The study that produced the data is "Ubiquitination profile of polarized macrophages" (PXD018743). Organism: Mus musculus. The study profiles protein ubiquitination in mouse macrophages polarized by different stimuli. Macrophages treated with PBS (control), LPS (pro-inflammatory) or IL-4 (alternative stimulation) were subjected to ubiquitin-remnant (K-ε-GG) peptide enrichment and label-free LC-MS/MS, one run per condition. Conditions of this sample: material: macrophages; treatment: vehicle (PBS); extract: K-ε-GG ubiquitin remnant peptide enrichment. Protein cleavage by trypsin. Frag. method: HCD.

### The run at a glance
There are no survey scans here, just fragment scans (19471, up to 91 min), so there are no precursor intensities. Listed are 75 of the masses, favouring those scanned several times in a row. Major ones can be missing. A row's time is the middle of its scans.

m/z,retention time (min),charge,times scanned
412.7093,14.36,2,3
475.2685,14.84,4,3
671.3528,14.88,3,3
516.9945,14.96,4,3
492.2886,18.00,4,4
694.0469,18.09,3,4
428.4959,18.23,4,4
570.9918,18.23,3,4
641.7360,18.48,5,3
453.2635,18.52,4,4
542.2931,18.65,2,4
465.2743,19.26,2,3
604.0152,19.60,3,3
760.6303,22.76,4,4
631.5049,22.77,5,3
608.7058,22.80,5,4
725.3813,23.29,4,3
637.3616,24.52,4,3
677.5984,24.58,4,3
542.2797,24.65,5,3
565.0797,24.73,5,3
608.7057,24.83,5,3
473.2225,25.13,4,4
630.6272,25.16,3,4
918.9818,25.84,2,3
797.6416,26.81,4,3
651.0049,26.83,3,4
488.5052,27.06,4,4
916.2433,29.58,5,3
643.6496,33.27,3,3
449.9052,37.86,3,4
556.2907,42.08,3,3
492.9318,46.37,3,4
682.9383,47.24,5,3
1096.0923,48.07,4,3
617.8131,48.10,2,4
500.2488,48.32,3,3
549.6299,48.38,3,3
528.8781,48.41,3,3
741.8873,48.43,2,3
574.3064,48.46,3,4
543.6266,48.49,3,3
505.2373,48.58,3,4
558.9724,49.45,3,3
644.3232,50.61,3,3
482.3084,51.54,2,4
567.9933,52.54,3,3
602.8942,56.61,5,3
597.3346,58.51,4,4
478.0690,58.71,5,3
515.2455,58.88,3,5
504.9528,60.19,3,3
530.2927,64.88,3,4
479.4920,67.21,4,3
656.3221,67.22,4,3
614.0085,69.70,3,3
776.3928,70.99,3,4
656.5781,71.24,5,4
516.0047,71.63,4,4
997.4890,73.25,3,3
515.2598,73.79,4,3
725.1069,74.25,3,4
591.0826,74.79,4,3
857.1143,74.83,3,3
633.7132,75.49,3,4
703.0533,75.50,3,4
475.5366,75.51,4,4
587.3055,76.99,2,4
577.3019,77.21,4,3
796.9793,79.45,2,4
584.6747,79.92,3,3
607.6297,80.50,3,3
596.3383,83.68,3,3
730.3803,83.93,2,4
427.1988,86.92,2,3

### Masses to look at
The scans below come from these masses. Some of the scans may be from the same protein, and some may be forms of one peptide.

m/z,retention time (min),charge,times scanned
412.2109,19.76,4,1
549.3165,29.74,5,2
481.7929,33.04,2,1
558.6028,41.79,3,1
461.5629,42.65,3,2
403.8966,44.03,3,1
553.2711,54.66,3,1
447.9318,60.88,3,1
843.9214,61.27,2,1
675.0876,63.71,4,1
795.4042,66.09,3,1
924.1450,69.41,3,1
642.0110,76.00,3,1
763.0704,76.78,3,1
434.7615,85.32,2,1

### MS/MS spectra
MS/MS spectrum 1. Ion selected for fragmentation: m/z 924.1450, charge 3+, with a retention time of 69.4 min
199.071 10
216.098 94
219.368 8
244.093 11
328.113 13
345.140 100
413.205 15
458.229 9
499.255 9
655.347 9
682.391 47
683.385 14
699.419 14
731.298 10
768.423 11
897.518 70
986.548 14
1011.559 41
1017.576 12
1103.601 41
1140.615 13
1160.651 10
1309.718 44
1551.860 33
Assigned peaks: none made
Proposed peptide: unidentified

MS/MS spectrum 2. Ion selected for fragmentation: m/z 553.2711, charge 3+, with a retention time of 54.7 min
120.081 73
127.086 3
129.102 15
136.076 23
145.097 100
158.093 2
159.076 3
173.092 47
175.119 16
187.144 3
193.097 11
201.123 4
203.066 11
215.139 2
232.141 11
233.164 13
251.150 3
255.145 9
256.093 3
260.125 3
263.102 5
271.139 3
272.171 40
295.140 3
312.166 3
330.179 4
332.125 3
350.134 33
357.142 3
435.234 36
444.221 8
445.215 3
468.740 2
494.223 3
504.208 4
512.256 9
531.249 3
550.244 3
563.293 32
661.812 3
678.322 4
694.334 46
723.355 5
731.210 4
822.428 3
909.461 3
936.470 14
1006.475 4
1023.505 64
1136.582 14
Assigned peaks: 175.119: y1, 272.171: y2, 435.234: y3, 563.293: y4, 694.334: y5, 936.470: y6, 468.740: y6++, 1023.505: y7, 512.256: y7++, 1136.582: y8, 173.092: b2, 260.125: b3, 158.093: y1-NH3, 255.145: y2-NH3, 1006.475: y7-NH3, 357.142: b4-H2O, 504.208: b5-H2O, 145.097: a2, 159.076: int. AS, 201.123: int. IS, 203.066: int. SD, 263.102: int. DF, 312.166: int. SK[+114.0429]-H2O, 330.179: int. SK[+114.0429], 332.125: int. SDF-H2O, 350.134: int. SDF, 120.081: immonium F, 136.076: immonium Y
Proposed peptide: TASDFISK[+114.0429]MQYPR - 99%
From: Gelsolin (Gsn, P13020)

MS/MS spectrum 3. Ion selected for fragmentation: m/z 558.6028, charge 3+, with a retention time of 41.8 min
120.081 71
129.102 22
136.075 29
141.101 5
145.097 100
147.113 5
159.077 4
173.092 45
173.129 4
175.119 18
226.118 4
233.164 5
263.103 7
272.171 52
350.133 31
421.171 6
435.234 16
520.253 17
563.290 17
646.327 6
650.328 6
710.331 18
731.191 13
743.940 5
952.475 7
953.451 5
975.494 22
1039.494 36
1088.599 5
Compared with scan 2, this peptide measures about 16.00 Da heavier. Shared peaks include that scan's b2, y1, y2, y3 and y4. Shifted by that mass, divided by the ion's charge: that scan's y5 to 710.331, y6 to 952.475, y7 to 1039.494, y7++ to 520.253.
Assigned peaks: 175.119: y1, 272.171: y2, 435.234: y3, 563.290: y4, 710.331: y5, 952.475: y6, 1039.494: y7, 520.253: y7++, 650.328: y9++, 173.092: b2, 646.327: y5-CH4SO, 975.494: y7-CH4SO, 145.097: a2, 159.077: int. AS, 263.103: int. DF, 350.133: int. SDF, 421.171: int. ASDF, 120.081: immonium F, 136.075: immonium Y
Proposed peptide: TASDFISK[+114.0429]M[+15.9949]QYPR - 99%
From: Gelsolin (Gsn, P13020)

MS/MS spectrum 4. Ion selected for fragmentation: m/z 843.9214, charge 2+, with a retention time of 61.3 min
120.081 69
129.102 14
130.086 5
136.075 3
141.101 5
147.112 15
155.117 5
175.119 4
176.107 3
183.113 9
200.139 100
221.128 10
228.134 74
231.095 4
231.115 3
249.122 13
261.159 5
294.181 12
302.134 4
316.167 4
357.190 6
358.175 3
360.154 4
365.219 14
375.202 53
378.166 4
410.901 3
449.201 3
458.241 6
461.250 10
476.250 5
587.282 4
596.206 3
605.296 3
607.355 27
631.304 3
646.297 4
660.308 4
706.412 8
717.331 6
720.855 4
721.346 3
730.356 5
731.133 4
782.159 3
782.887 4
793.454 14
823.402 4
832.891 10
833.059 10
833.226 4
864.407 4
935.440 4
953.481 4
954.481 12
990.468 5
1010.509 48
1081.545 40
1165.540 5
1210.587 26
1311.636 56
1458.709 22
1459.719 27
Assigned peaks: 147.112: y1, 294.181: y2, 365.219: y3, 607.355: y4, 793.454: y6, 953.481: y7, 1010.509: y8, 1081.545: y9, 1210.587: y10, 1311.636: y11, 1458.709: y12, 228.134: b2, 375.202: b3, 476.250: b4, 605.296: b5, 129.102: y1-H2O, 130.086: y1-NH3, 720.855: y12-H2O++, 721.346: y12-NH3++, 357.190: b3-H2O, 358.175: b3-NH3, 458.241: b4-H2O, 587.282: b5-H2O, 200.139: a2, 221.128: int. FT-CO, 231.095: int. TE, 231.115: int. FT-H2O, 249.122: int. FT, 261.159: int. LF, 302.134: int. TEA, 360.154: int. FTE-H2O, 378.166: int. FTE, 449.201: int. FTEA, 461.250: int. K[+114.0429]AF, 120.081: immonium F, 954.481: y7 13C, 1459.719: y12 13C
Proposed peptide: NLFTEAGC[+57.0215]SVK[+114.0429]AFK as its M+1 isotope - 99%
From: Polypyrimidine tract-binding protein 3 (Ptbp3, Q8BHD7)

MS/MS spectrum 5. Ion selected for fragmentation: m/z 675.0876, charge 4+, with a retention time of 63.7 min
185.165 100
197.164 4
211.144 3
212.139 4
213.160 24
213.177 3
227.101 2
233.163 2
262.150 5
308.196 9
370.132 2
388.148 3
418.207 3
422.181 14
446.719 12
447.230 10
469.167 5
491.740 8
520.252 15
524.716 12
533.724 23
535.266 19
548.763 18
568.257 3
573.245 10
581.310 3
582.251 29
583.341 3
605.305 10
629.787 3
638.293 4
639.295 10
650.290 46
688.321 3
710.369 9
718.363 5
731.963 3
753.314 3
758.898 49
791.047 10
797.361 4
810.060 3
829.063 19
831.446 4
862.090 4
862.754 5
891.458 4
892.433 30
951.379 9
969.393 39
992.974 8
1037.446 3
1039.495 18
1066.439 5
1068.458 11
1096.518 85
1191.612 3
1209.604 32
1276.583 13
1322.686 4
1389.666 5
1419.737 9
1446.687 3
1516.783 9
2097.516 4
Assigned peaks: 262.150: y2, 422.181: y3, 535.266: y4, 650.290: y5, 892.433: y6, 446.719: y6++, 1039.495: y7, 520.252: y7++, 1096.518: y8, 548.763: y8++, 1209.604: y9, 605.305: y9++, 1322.686: y10, 1419.737: y11, 710.369: y11++, 1516.783: y12, 758.898: y12++, 992.974: y16++, 810.060: y20+++, 829.063: y21+++, 862.090: y22+++, 213.160: b2, 688.321: b13++, 185.165: a2, 211.144: int. PL, 227.101: int. EP, 308.196: int. PPL, 388.148: int. GDTN, 469.167: int. HDSE
Proposed peptide: LVGDTNIHDSEPPLLGFK[+114.0429]DLC[+57.0215]SR - 99%
From: Protein mono-ADP-ribosyltransferase PARP4 (Parp4, E9PYK3)

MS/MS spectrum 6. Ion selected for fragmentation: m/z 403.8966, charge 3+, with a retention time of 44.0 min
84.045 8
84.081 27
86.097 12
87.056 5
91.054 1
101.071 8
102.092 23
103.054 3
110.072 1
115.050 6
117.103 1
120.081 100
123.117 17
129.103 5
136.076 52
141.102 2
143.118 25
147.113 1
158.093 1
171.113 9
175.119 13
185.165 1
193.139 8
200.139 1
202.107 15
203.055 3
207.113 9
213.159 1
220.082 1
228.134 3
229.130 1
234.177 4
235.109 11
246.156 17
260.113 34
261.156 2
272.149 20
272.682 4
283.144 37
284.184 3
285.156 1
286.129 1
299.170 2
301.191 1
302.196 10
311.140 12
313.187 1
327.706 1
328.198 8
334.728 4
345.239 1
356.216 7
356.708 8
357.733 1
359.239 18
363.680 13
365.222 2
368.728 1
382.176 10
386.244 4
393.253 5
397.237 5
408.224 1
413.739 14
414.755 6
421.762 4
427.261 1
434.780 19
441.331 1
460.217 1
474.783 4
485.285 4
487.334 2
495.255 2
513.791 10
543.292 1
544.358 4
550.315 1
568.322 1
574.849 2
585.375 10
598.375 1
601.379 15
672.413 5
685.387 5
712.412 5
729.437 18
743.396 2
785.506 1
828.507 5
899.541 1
Assigned peaks: 175.119: y1, 246.156: y2, 359.239: y3, 601.379: y4, 301.191: y4++, 729.437: y5, 365.222: y5++, 828.507: y6, 414.755: y6++, 899.541: y7, 311.140: b2, 382.176: b3, 158.093: y1-NH3, 229.130: y2-NH3, 712.412: y5-NH3, 356.708: y5-NH3++, 283.144: a2, 143.118: int. AV-CO, 171.113: int. AV, 200.139: int. VQ-CO, 207.113: int. YA-CO, 228.134: int. VQ, 235.109: int. YA, 299.170: int. AVQ, 84.045: immonium Q-NH3, 86.097: immonium L/I, 101.071: immonium Q, 120.081: immonium F, 136.076: immonium Y
Proposed peptide: FYAVQK[+114.0429]LAR - 99%
From: MICOS complex subunit Mic60 (Immt, Q8CAQ8)

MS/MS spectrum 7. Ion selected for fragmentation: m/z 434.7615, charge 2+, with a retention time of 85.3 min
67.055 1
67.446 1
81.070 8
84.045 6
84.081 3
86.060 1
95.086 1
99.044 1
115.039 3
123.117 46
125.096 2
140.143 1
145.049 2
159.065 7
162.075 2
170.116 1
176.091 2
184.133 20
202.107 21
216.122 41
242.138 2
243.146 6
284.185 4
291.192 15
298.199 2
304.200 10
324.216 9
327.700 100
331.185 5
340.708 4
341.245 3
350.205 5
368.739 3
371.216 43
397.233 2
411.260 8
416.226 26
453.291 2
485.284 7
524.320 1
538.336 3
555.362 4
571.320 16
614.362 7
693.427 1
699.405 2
Assigned peaks: none made
Proposed peptide: none found

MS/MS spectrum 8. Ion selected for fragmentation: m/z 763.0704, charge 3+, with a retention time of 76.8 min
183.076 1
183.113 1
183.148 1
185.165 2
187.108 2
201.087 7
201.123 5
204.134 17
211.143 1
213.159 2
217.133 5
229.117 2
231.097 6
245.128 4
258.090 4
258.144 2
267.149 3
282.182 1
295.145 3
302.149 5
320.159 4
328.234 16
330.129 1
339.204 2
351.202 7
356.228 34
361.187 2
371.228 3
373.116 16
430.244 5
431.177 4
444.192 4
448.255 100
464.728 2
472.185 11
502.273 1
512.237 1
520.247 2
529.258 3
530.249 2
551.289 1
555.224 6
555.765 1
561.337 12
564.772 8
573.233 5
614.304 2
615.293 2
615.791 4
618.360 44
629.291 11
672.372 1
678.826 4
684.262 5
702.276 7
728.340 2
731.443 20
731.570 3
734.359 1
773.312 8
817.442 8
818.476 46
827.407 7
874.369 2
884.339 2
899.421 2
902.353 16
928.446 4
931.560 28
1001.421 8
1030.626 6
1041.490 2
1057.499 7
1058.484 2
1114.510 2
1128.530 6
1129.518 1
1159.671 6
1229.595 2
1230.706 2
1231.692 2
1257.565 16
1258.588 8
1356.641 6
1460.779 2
Assigned peaks: 204.134: y2, 351.202: y3, 448.255: y4, 561.337: y5, 618.360: y6, 731.443: y7, 818.476: y8, 931.560: y9, 1030.626: y10, 1159.671: y11, 1230.706: y12, 356.228: b2, 728.340: b5, 827.407: b6, 928.446: b7, 464.728: b7++, 1057.499: b8, 1128.530: b9, 564.772: b9++, 1257.565: b10, 629.291: b10++, 1356.641: b11, 678.826: b11++, 187.108: y2-NH3, 430.244: y4-H2O, 339.204: b2-NH3, 520.247: b8-H2O++, 555.765: b9-H2O++, 328.234: a2, 183.076: int. EA-H2O, 183.113: int. VT-H2O, 183.148: int. IP-CO, 185.165: int. VI-CO, 201.087: int. EA, 201.123: int. VT, 211.143: int. IP, 213.159: int. VI, 217.133: int. PF-CO, 229.117: int. EV, 231.097: int. TE, 245.128: int. PF, 258.090: int. PC[+57.0215], 258.144: int. SLG, 302.149: int. PFG, 330.129: int. EAE, 371.228: int. ISLG, 373.116: int. PC[+57.0215]D, 431.177: int. TEAE, 472.185: int. PC[+57.0215]DV, 573.233: int. PC[+57.0215]DVT, 702.276: int. PC[+57.0215]DVTE
Proposed peptide: K[+114.0429]IPC[+57.0215]DVTEAEVISLGLPFGK - 99%
From: Polypyrimidine tract-binding protein 3 (Ptbp3, Q8BHD7)

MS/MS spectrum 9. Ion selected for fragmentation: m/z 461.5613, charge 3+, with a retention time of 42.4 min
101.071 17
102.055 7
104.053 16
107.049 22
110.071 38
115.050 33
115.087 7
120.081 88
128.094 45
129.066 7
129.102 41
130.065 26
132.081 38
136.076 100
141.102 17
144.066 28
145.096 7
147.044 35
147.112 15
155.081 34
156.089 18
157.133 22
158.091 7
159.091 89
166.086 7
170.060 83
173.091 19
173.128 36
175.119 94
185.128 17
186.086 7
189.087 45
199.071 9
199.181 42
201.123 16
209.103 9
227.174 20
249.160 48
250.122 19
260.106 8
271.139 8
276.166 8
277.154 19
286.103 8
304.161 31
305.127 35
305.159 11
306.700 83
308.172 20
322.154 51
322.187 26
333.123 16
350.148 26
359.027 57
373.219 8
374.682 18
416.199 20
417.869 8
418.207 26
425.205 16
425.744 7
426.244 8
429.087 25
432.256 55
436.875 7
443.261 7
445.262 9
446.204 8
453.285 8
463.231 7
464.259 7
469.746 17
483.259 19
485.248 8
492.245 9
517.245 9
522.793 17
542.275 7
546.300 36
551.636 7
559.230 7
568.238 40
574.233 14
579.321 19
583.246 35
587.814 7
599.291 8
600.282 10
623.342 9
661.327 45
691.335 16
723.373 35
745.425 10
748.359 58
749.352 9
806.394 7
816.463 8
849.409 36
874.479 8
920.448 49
Assigned peaks: 175.119: y1, 304.161: y2, 546.300: y3, 661.327: y4, 748.359: y5, 374.682: y5++, 849.409: y6, 425.205: y6++, 920.448: y7, 350.148: b2, 463.231: b3, 158.091: y1-NH3, 416.199: y6-H2O++, 322.154: a2, 102.055: immonium E, 136.076: immonium Y, 159.091: immonium W
Proposed peptide: WYLATSDK[+114.0429]ER - 99%
From: AP-1 complex subunit sigma-1A (Ap1s1, P61967)

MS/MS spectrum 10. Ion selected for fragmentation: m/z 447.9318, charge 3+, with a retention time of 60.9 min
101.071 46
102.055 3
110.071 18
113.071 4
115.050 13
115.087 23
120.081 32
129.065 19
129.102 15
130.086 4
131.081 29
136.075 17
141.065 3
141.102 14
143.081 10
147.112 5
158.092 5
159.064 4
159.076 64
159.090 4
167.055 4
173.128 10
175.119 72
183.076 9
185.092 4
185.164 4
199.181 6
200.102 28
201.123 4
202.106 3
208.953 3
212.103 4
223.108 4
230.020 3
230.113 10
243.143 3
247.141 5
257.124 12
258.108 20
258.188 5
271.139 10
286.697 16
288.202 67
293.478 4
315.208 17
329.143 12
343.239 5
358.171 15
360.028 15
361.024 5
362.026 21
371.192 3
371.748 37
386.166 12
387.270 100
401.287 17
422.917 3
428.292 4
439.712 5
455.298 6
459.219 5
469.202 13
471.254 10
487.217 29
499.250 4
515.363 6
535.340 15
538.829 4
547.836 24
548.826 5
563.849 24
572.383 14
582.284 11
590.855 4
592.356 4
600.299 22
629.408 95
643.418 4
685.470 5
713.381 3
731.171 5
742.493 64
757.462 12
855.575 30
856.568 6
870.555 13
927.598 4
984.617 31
Assigned peaks: 175.119: y1, 288.202: y2, 387.270: y3, 629.408: y4, 315.208: y4++, 742.493: y5, 371.748: y5++, 855.575: y6, 428.292: y6++, 984.617: y7, 592.356: y9++, 159.076: b2, 230.113: b3, 358.171: b4, 487.217: b5, 600.299: b6, 713.381: b7, 158.092: y1-NH3, 547.836: y8-H2O++, 141.065: b2-H2O, 212.103: b3-H2O, 469.202: b5-H2O, 582.284: b6-H2O, 131.081: a2, 459.219: a5, 129.065: int. GA, 200.102: int. AQ, 257.124: int. GAQ, 258.108: int. QE, 329.143: int. AQE, 371.192: int. QEL, 386.166: int. GAQE, 455.298: int. LK[+114.0429]V, 101.071: immonium Q, 102.055: immonium E
Proposed peptide: TGAQELLK[+114.0429]VLR - 99%
From: Gelsolin (Gsn, P13020)

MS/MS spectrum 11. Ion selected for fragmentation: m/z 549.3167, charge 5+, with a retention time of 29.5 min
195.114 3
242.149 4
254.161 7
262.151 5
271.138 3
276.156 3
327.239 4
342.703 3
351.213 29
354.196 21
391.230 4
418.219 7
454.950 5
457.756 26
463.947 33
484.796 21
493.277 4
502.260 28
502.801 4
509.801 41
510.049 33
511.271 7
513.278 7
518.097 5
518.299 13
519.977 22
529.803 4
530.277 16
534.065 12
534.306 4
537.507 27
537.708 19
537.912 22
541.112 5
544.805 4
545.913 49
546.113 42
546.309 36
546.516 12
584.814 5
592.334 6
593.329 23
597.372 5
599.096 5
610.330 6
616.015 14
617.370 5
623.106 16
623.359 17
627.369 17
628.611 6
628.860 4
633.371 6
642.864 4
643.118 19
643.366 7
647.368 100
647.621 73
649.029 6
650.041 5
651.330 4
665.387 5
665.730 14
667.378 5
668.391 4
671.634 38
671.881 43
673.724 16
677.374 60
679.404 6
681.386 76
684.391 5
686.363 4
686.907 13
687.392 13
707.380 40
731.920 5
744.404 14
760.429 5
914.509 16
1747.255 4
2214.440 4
Assigned peaks: 513.278: y5, 610.330: y6, 707.380: y7, 354.196: y7++, 544.805: y10++, 593.329: y11++, 677.374: y13++, 592.334: y17+++, 616.015: y18+++, 649.029: y19+++, 681.386: y20+++, 518.097: y25^5, 254.161: b2, 351.213: b3, 484.796: b9++, 617.370: b12++, 463.947: b13+++, 519.977: b15+++, 627.369: b18+++, 679.404: b19+++, 584.814: y11-NH3++, 914.509: y18-H2O++, 684.391: b6-NH3, 342.703: b6-NH3++, 391.230: b7-NH3++, 686.907: b13-NH3++, 545.913: precursor-NH3^5, 647.368: int. PAPPQR, 518.299: y25^5 13C, 546.113: precursor-NH3^5 13C, 546.309: precursor-NH3^5 13C2
Proposed peptide: RPPPPRPVAPPARPAPPQRPPPPSGR - 99%
From: Synaptojanin 1 (Synj1, A0A338P6C7)

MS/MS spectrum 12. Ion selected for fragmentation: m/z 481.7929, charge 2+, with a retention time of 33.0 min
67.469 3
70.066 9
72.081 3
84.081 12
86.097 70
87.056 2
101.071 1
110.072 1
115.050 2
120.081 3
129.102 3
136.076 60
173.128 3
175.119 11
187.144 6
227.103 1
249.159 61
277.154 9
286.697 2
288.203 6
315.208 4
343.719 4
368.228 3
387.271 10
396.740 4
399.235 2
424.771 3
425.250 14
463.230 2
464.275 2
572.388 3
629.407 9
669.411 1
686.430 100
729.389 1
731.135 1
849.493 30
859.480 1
Assigned peaks: 175.119: y1, 288.203: y2, 387.271: y3, 629.407: y4, 315.208: y4++, 686.430: y5, 343.719: y5++, 849.493: y6, 425.250: y6++, 277.154: b2, 249.159: a2, 399.235: int. GK[+114.0429]V, 463.230: int. YGK[+114.0429], 72.081: immonium V, 86.097: immonium L/I, 136.076: immonium Y
Proposed peptide: LYGK[+114.0429]VLR - 99%
From: Polypyrimidine tract-binding protein 3 (Ptbp3, Q8BHD7)

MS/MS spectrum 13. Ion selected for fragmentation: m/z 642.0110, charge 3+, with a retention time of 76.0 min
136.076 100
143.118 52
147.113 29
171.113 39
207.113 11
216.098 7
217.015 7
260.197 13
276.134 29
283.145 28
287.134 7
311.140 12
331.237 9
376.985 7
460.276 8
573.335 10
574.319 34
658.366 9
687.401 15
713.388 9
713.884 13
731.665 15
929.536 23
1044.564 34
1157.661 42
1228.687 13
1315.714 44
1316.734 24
Assigned peaks: 147.113: y1, 260.197: y2, 331.237: y3, 460.276: y4, 574.319: y5, 687.401: y6, 929.536: y7, 1044.564: y8, 1157.661: y9, 1228.687: y10, 1315.714: y11, 658.366: y11++, 171.113: b2, 713.388: y12-H2O++, 713.884: y12-NH3++, 143.118: a2, 216.098: int. QS, 276.134: int. FQ, 283.145: int. YF-CO, 287.134: int. QSA, 311.140: int. YF, 136.076: immonium Y
Proposed peptide: VAYFQSALDK[+114.0429]LNEAIK - 99%
From: Tyrosine-protein phosphatase non-receptor type 23 (Ptpn23, Q6PB44)

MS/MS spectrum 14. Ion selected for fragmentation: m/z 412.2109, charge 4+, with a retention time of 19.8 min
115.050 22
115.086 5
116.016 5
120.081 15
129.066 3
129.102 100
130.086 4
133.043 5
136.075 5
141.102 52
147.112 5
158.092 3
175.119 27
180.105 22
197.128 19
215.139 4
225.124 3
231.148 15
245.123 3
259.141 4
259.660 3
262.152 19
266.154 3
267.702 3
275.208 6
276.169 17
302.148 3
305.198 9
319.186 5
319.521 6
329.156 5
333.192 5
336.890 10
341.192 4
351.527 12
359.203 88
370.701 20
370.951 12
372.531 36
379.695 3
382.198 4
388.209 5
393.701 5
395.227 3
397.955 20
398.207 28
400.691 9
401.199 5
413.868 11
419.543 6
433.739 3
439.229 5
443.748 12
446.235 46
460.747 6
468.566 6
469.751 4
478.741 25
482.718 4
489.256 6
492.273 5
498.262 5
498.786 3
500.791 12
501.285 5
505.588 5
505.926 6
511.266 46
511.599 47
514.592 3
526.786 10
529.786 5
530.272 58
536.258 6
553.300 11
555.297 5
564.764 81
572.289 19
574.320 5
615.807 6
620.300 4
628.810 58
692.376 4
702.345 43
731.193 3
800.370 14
Assigned peaks: 175.119: y1, 262.152: y2, 359.203: y3, 180.105: y3++, 446.235: y4, 800.370: y7, 400.691: y7++, 478.741: y8++, 536.258: y9++, 564.764: y10++, 276.169: b2, 259.660: b3++, 158.092: y1-NH3, 245.123: y2-NH3, 341.192: y3-H2O, 259.141: b2-NH3, 501.285: b3-NH3, 329.156: int. GDR, 120.081: immonium F, 133.043: immonium C(cam)
Proposed peptide: KFK[+114.0429]GDRPPC[+57.0215]SPSR - 85%; K[+114.0429]FKGDRPPC[+57.0215]SPSR - 15%
Localization is not certain.
From: Polypyrimidine tract-binding protein 3 (Ptbp3, Q8BHD7)

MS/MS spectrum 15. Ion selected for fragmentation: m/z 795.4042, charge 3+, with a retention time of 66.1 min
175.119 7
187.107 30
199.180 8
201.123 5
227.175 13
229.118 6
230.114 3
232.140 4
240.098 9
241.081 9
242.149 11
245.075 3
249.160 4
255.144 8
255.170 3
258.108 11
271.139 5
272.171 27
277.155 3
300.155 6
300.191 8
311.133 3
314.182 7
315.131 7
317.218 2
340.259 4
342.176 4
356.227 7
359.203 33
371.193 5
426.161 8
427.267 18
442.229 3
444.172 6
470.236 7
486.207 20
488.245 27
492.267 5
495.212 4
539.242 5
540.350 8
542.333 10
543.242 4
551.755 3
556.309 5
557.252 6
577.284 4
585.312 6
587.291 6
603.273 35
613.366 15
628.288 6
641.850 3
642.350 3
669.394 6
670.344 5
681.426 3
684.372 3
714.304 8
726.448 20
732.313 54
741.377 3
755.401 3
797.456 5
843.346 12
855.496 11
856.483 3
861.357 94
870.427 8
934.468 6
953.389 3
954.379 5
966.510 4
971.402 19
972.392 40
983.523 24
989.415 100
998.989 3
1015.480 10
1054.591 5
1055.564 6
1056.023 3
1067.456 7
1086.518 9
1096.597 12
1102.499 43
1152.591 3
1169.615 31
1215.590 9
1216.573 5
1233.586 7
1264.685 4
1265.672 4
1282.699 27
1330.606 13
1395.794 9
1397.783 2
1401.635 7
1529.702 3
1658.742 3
Assigned peaks: 175.119: y1, 272.171: y2, 359.203: y3, 488.245: y4, 603.273: y5, 732.313: y6, 861.357: y7, 989.415: y8, 495.212: y8++, 1102.499: y9, 551.755: y9++, 1215.590: y10, 1330.606: y11, 1401.635: y12, 1529.702: y13, 1658.742: y14, 187.107: b2, 300.191: b3, 542.333: b4, 613.366: b5, 726.448: b6, 855.496: b7, 1054.591: b9, 1169.615: b10, 585.312: b10++, 1282.699: b11, 641.850: b11++, 1395.794: b12, 255.144: y2-NH3, 342.176: y3-NH3, 470.236: y4-H2O, 714.304: y6-H2O, 843.346: y7-H2O, 971.402: y8-H2O, 972.392: y8-NH3, 486.207: y8-H2O++, 543.242: y9-NH3++, 1152.591: b10-NH3, 1264.685: b11-H2O, 1265.672: b11-NH3, 199.180: int. LL-CO, 201.123: int. DL-CO, 227.175: int. LL, 229.118: int. DL, 230.114: int. EQ-CO, 240.098: int. EQ-H2O, 242.149: int. LQ, 245.075: int. ED, 258.108: int. EQ, 300.155: int. ADL, 314.182: int. K[+114.0429]A, 315.131: int. QAD, 356.227: int. LK[+114.0429], 371.193: int. IEQ, 427.267: int. LK[+114.0429]A, 442.229: int. AIEQ, 444.172: int. EQAD, 540.350: int. LK[+114.0429]AI, 556.309: int. K[+114.0429]AIE, 642.350: b11++ 13C
Proposed peptide: SVLK[+114.0429]AIEQADLLQEEDESPR - 99%
From: AP-1 complex subunit sigma-1A (Ap1s1, P61967)

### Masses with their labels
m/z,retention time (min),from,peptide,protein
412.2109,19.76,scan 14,KFK[+114.0429]GDRPPC[+57.0215]SPSR (site uncertain),Ptbp3
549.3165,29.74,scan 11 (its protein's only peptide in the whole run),RPPPPRPVAPPARPAPPQRPPPPSGR,Synj1 (rests on one peptide)
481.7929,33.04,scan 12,LYGK[+114.0429]VLR,Ptbp3
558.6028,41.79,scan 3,TASDFISK[+114.0429]M[+15.9949]QYPR,Gsn
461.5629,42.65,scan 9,WYLATSDK[+114.0429]ER,Ap1s1
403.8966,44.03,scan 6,FYAVQK[+114.0429]LAR,Immt
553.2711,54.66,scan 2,TASDFISK[+114.0429]MQYPR,Gsn
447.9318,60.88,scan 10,TGAQELLK[+114.0429]VLR,Gsn
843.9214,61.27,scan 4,NLFTEAGC[+57.0215]SVK[+114.0429]AFK as its M+1 isotope,Ptbp3
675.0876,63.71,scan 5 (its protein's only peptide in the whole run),LVGDTNIHDSEPPLLGFK[+114.0429]DLC[+57.0215]SR,Parp4 (rests on one peptide)
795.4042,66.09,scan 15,SVLK[+114.0429]AIEQADLLQEEDESPR,Ap1s1
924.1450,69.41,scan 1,unassigned,-
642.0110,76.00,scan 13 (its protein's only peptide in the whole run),VAYFQSALDK[+114.0429]LNEAIK,Ptpn23 (rests on one peptide)
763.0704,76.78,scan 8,K[+114.0429]IPC[+57.0215]DVTEAEVISLGLPFGK,Ptbp3
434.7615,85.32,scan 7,unassigned,-

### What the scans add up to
- Scans 2, 3 and 10: 2 peptides of Gelsolin (Gsn, P13020). These scans cover residues 359-371 and 614-624 of its 780 residues.
- Scans 4, 8, 12 and 14: 4 peptides of Polypyrimidine tract-binding protein 3 (Ptbp3, Q8BHD7). These scans cover residues 18-30, 36-55, 391-397 and 464-477 of its 523 residues.
- Scans 9 and 15: 2 peptides of AP-1 complex subunit sigma-1A (Ap1s1, P61967). These scans cover residues 19-28 and 130-149 of its 158 residues.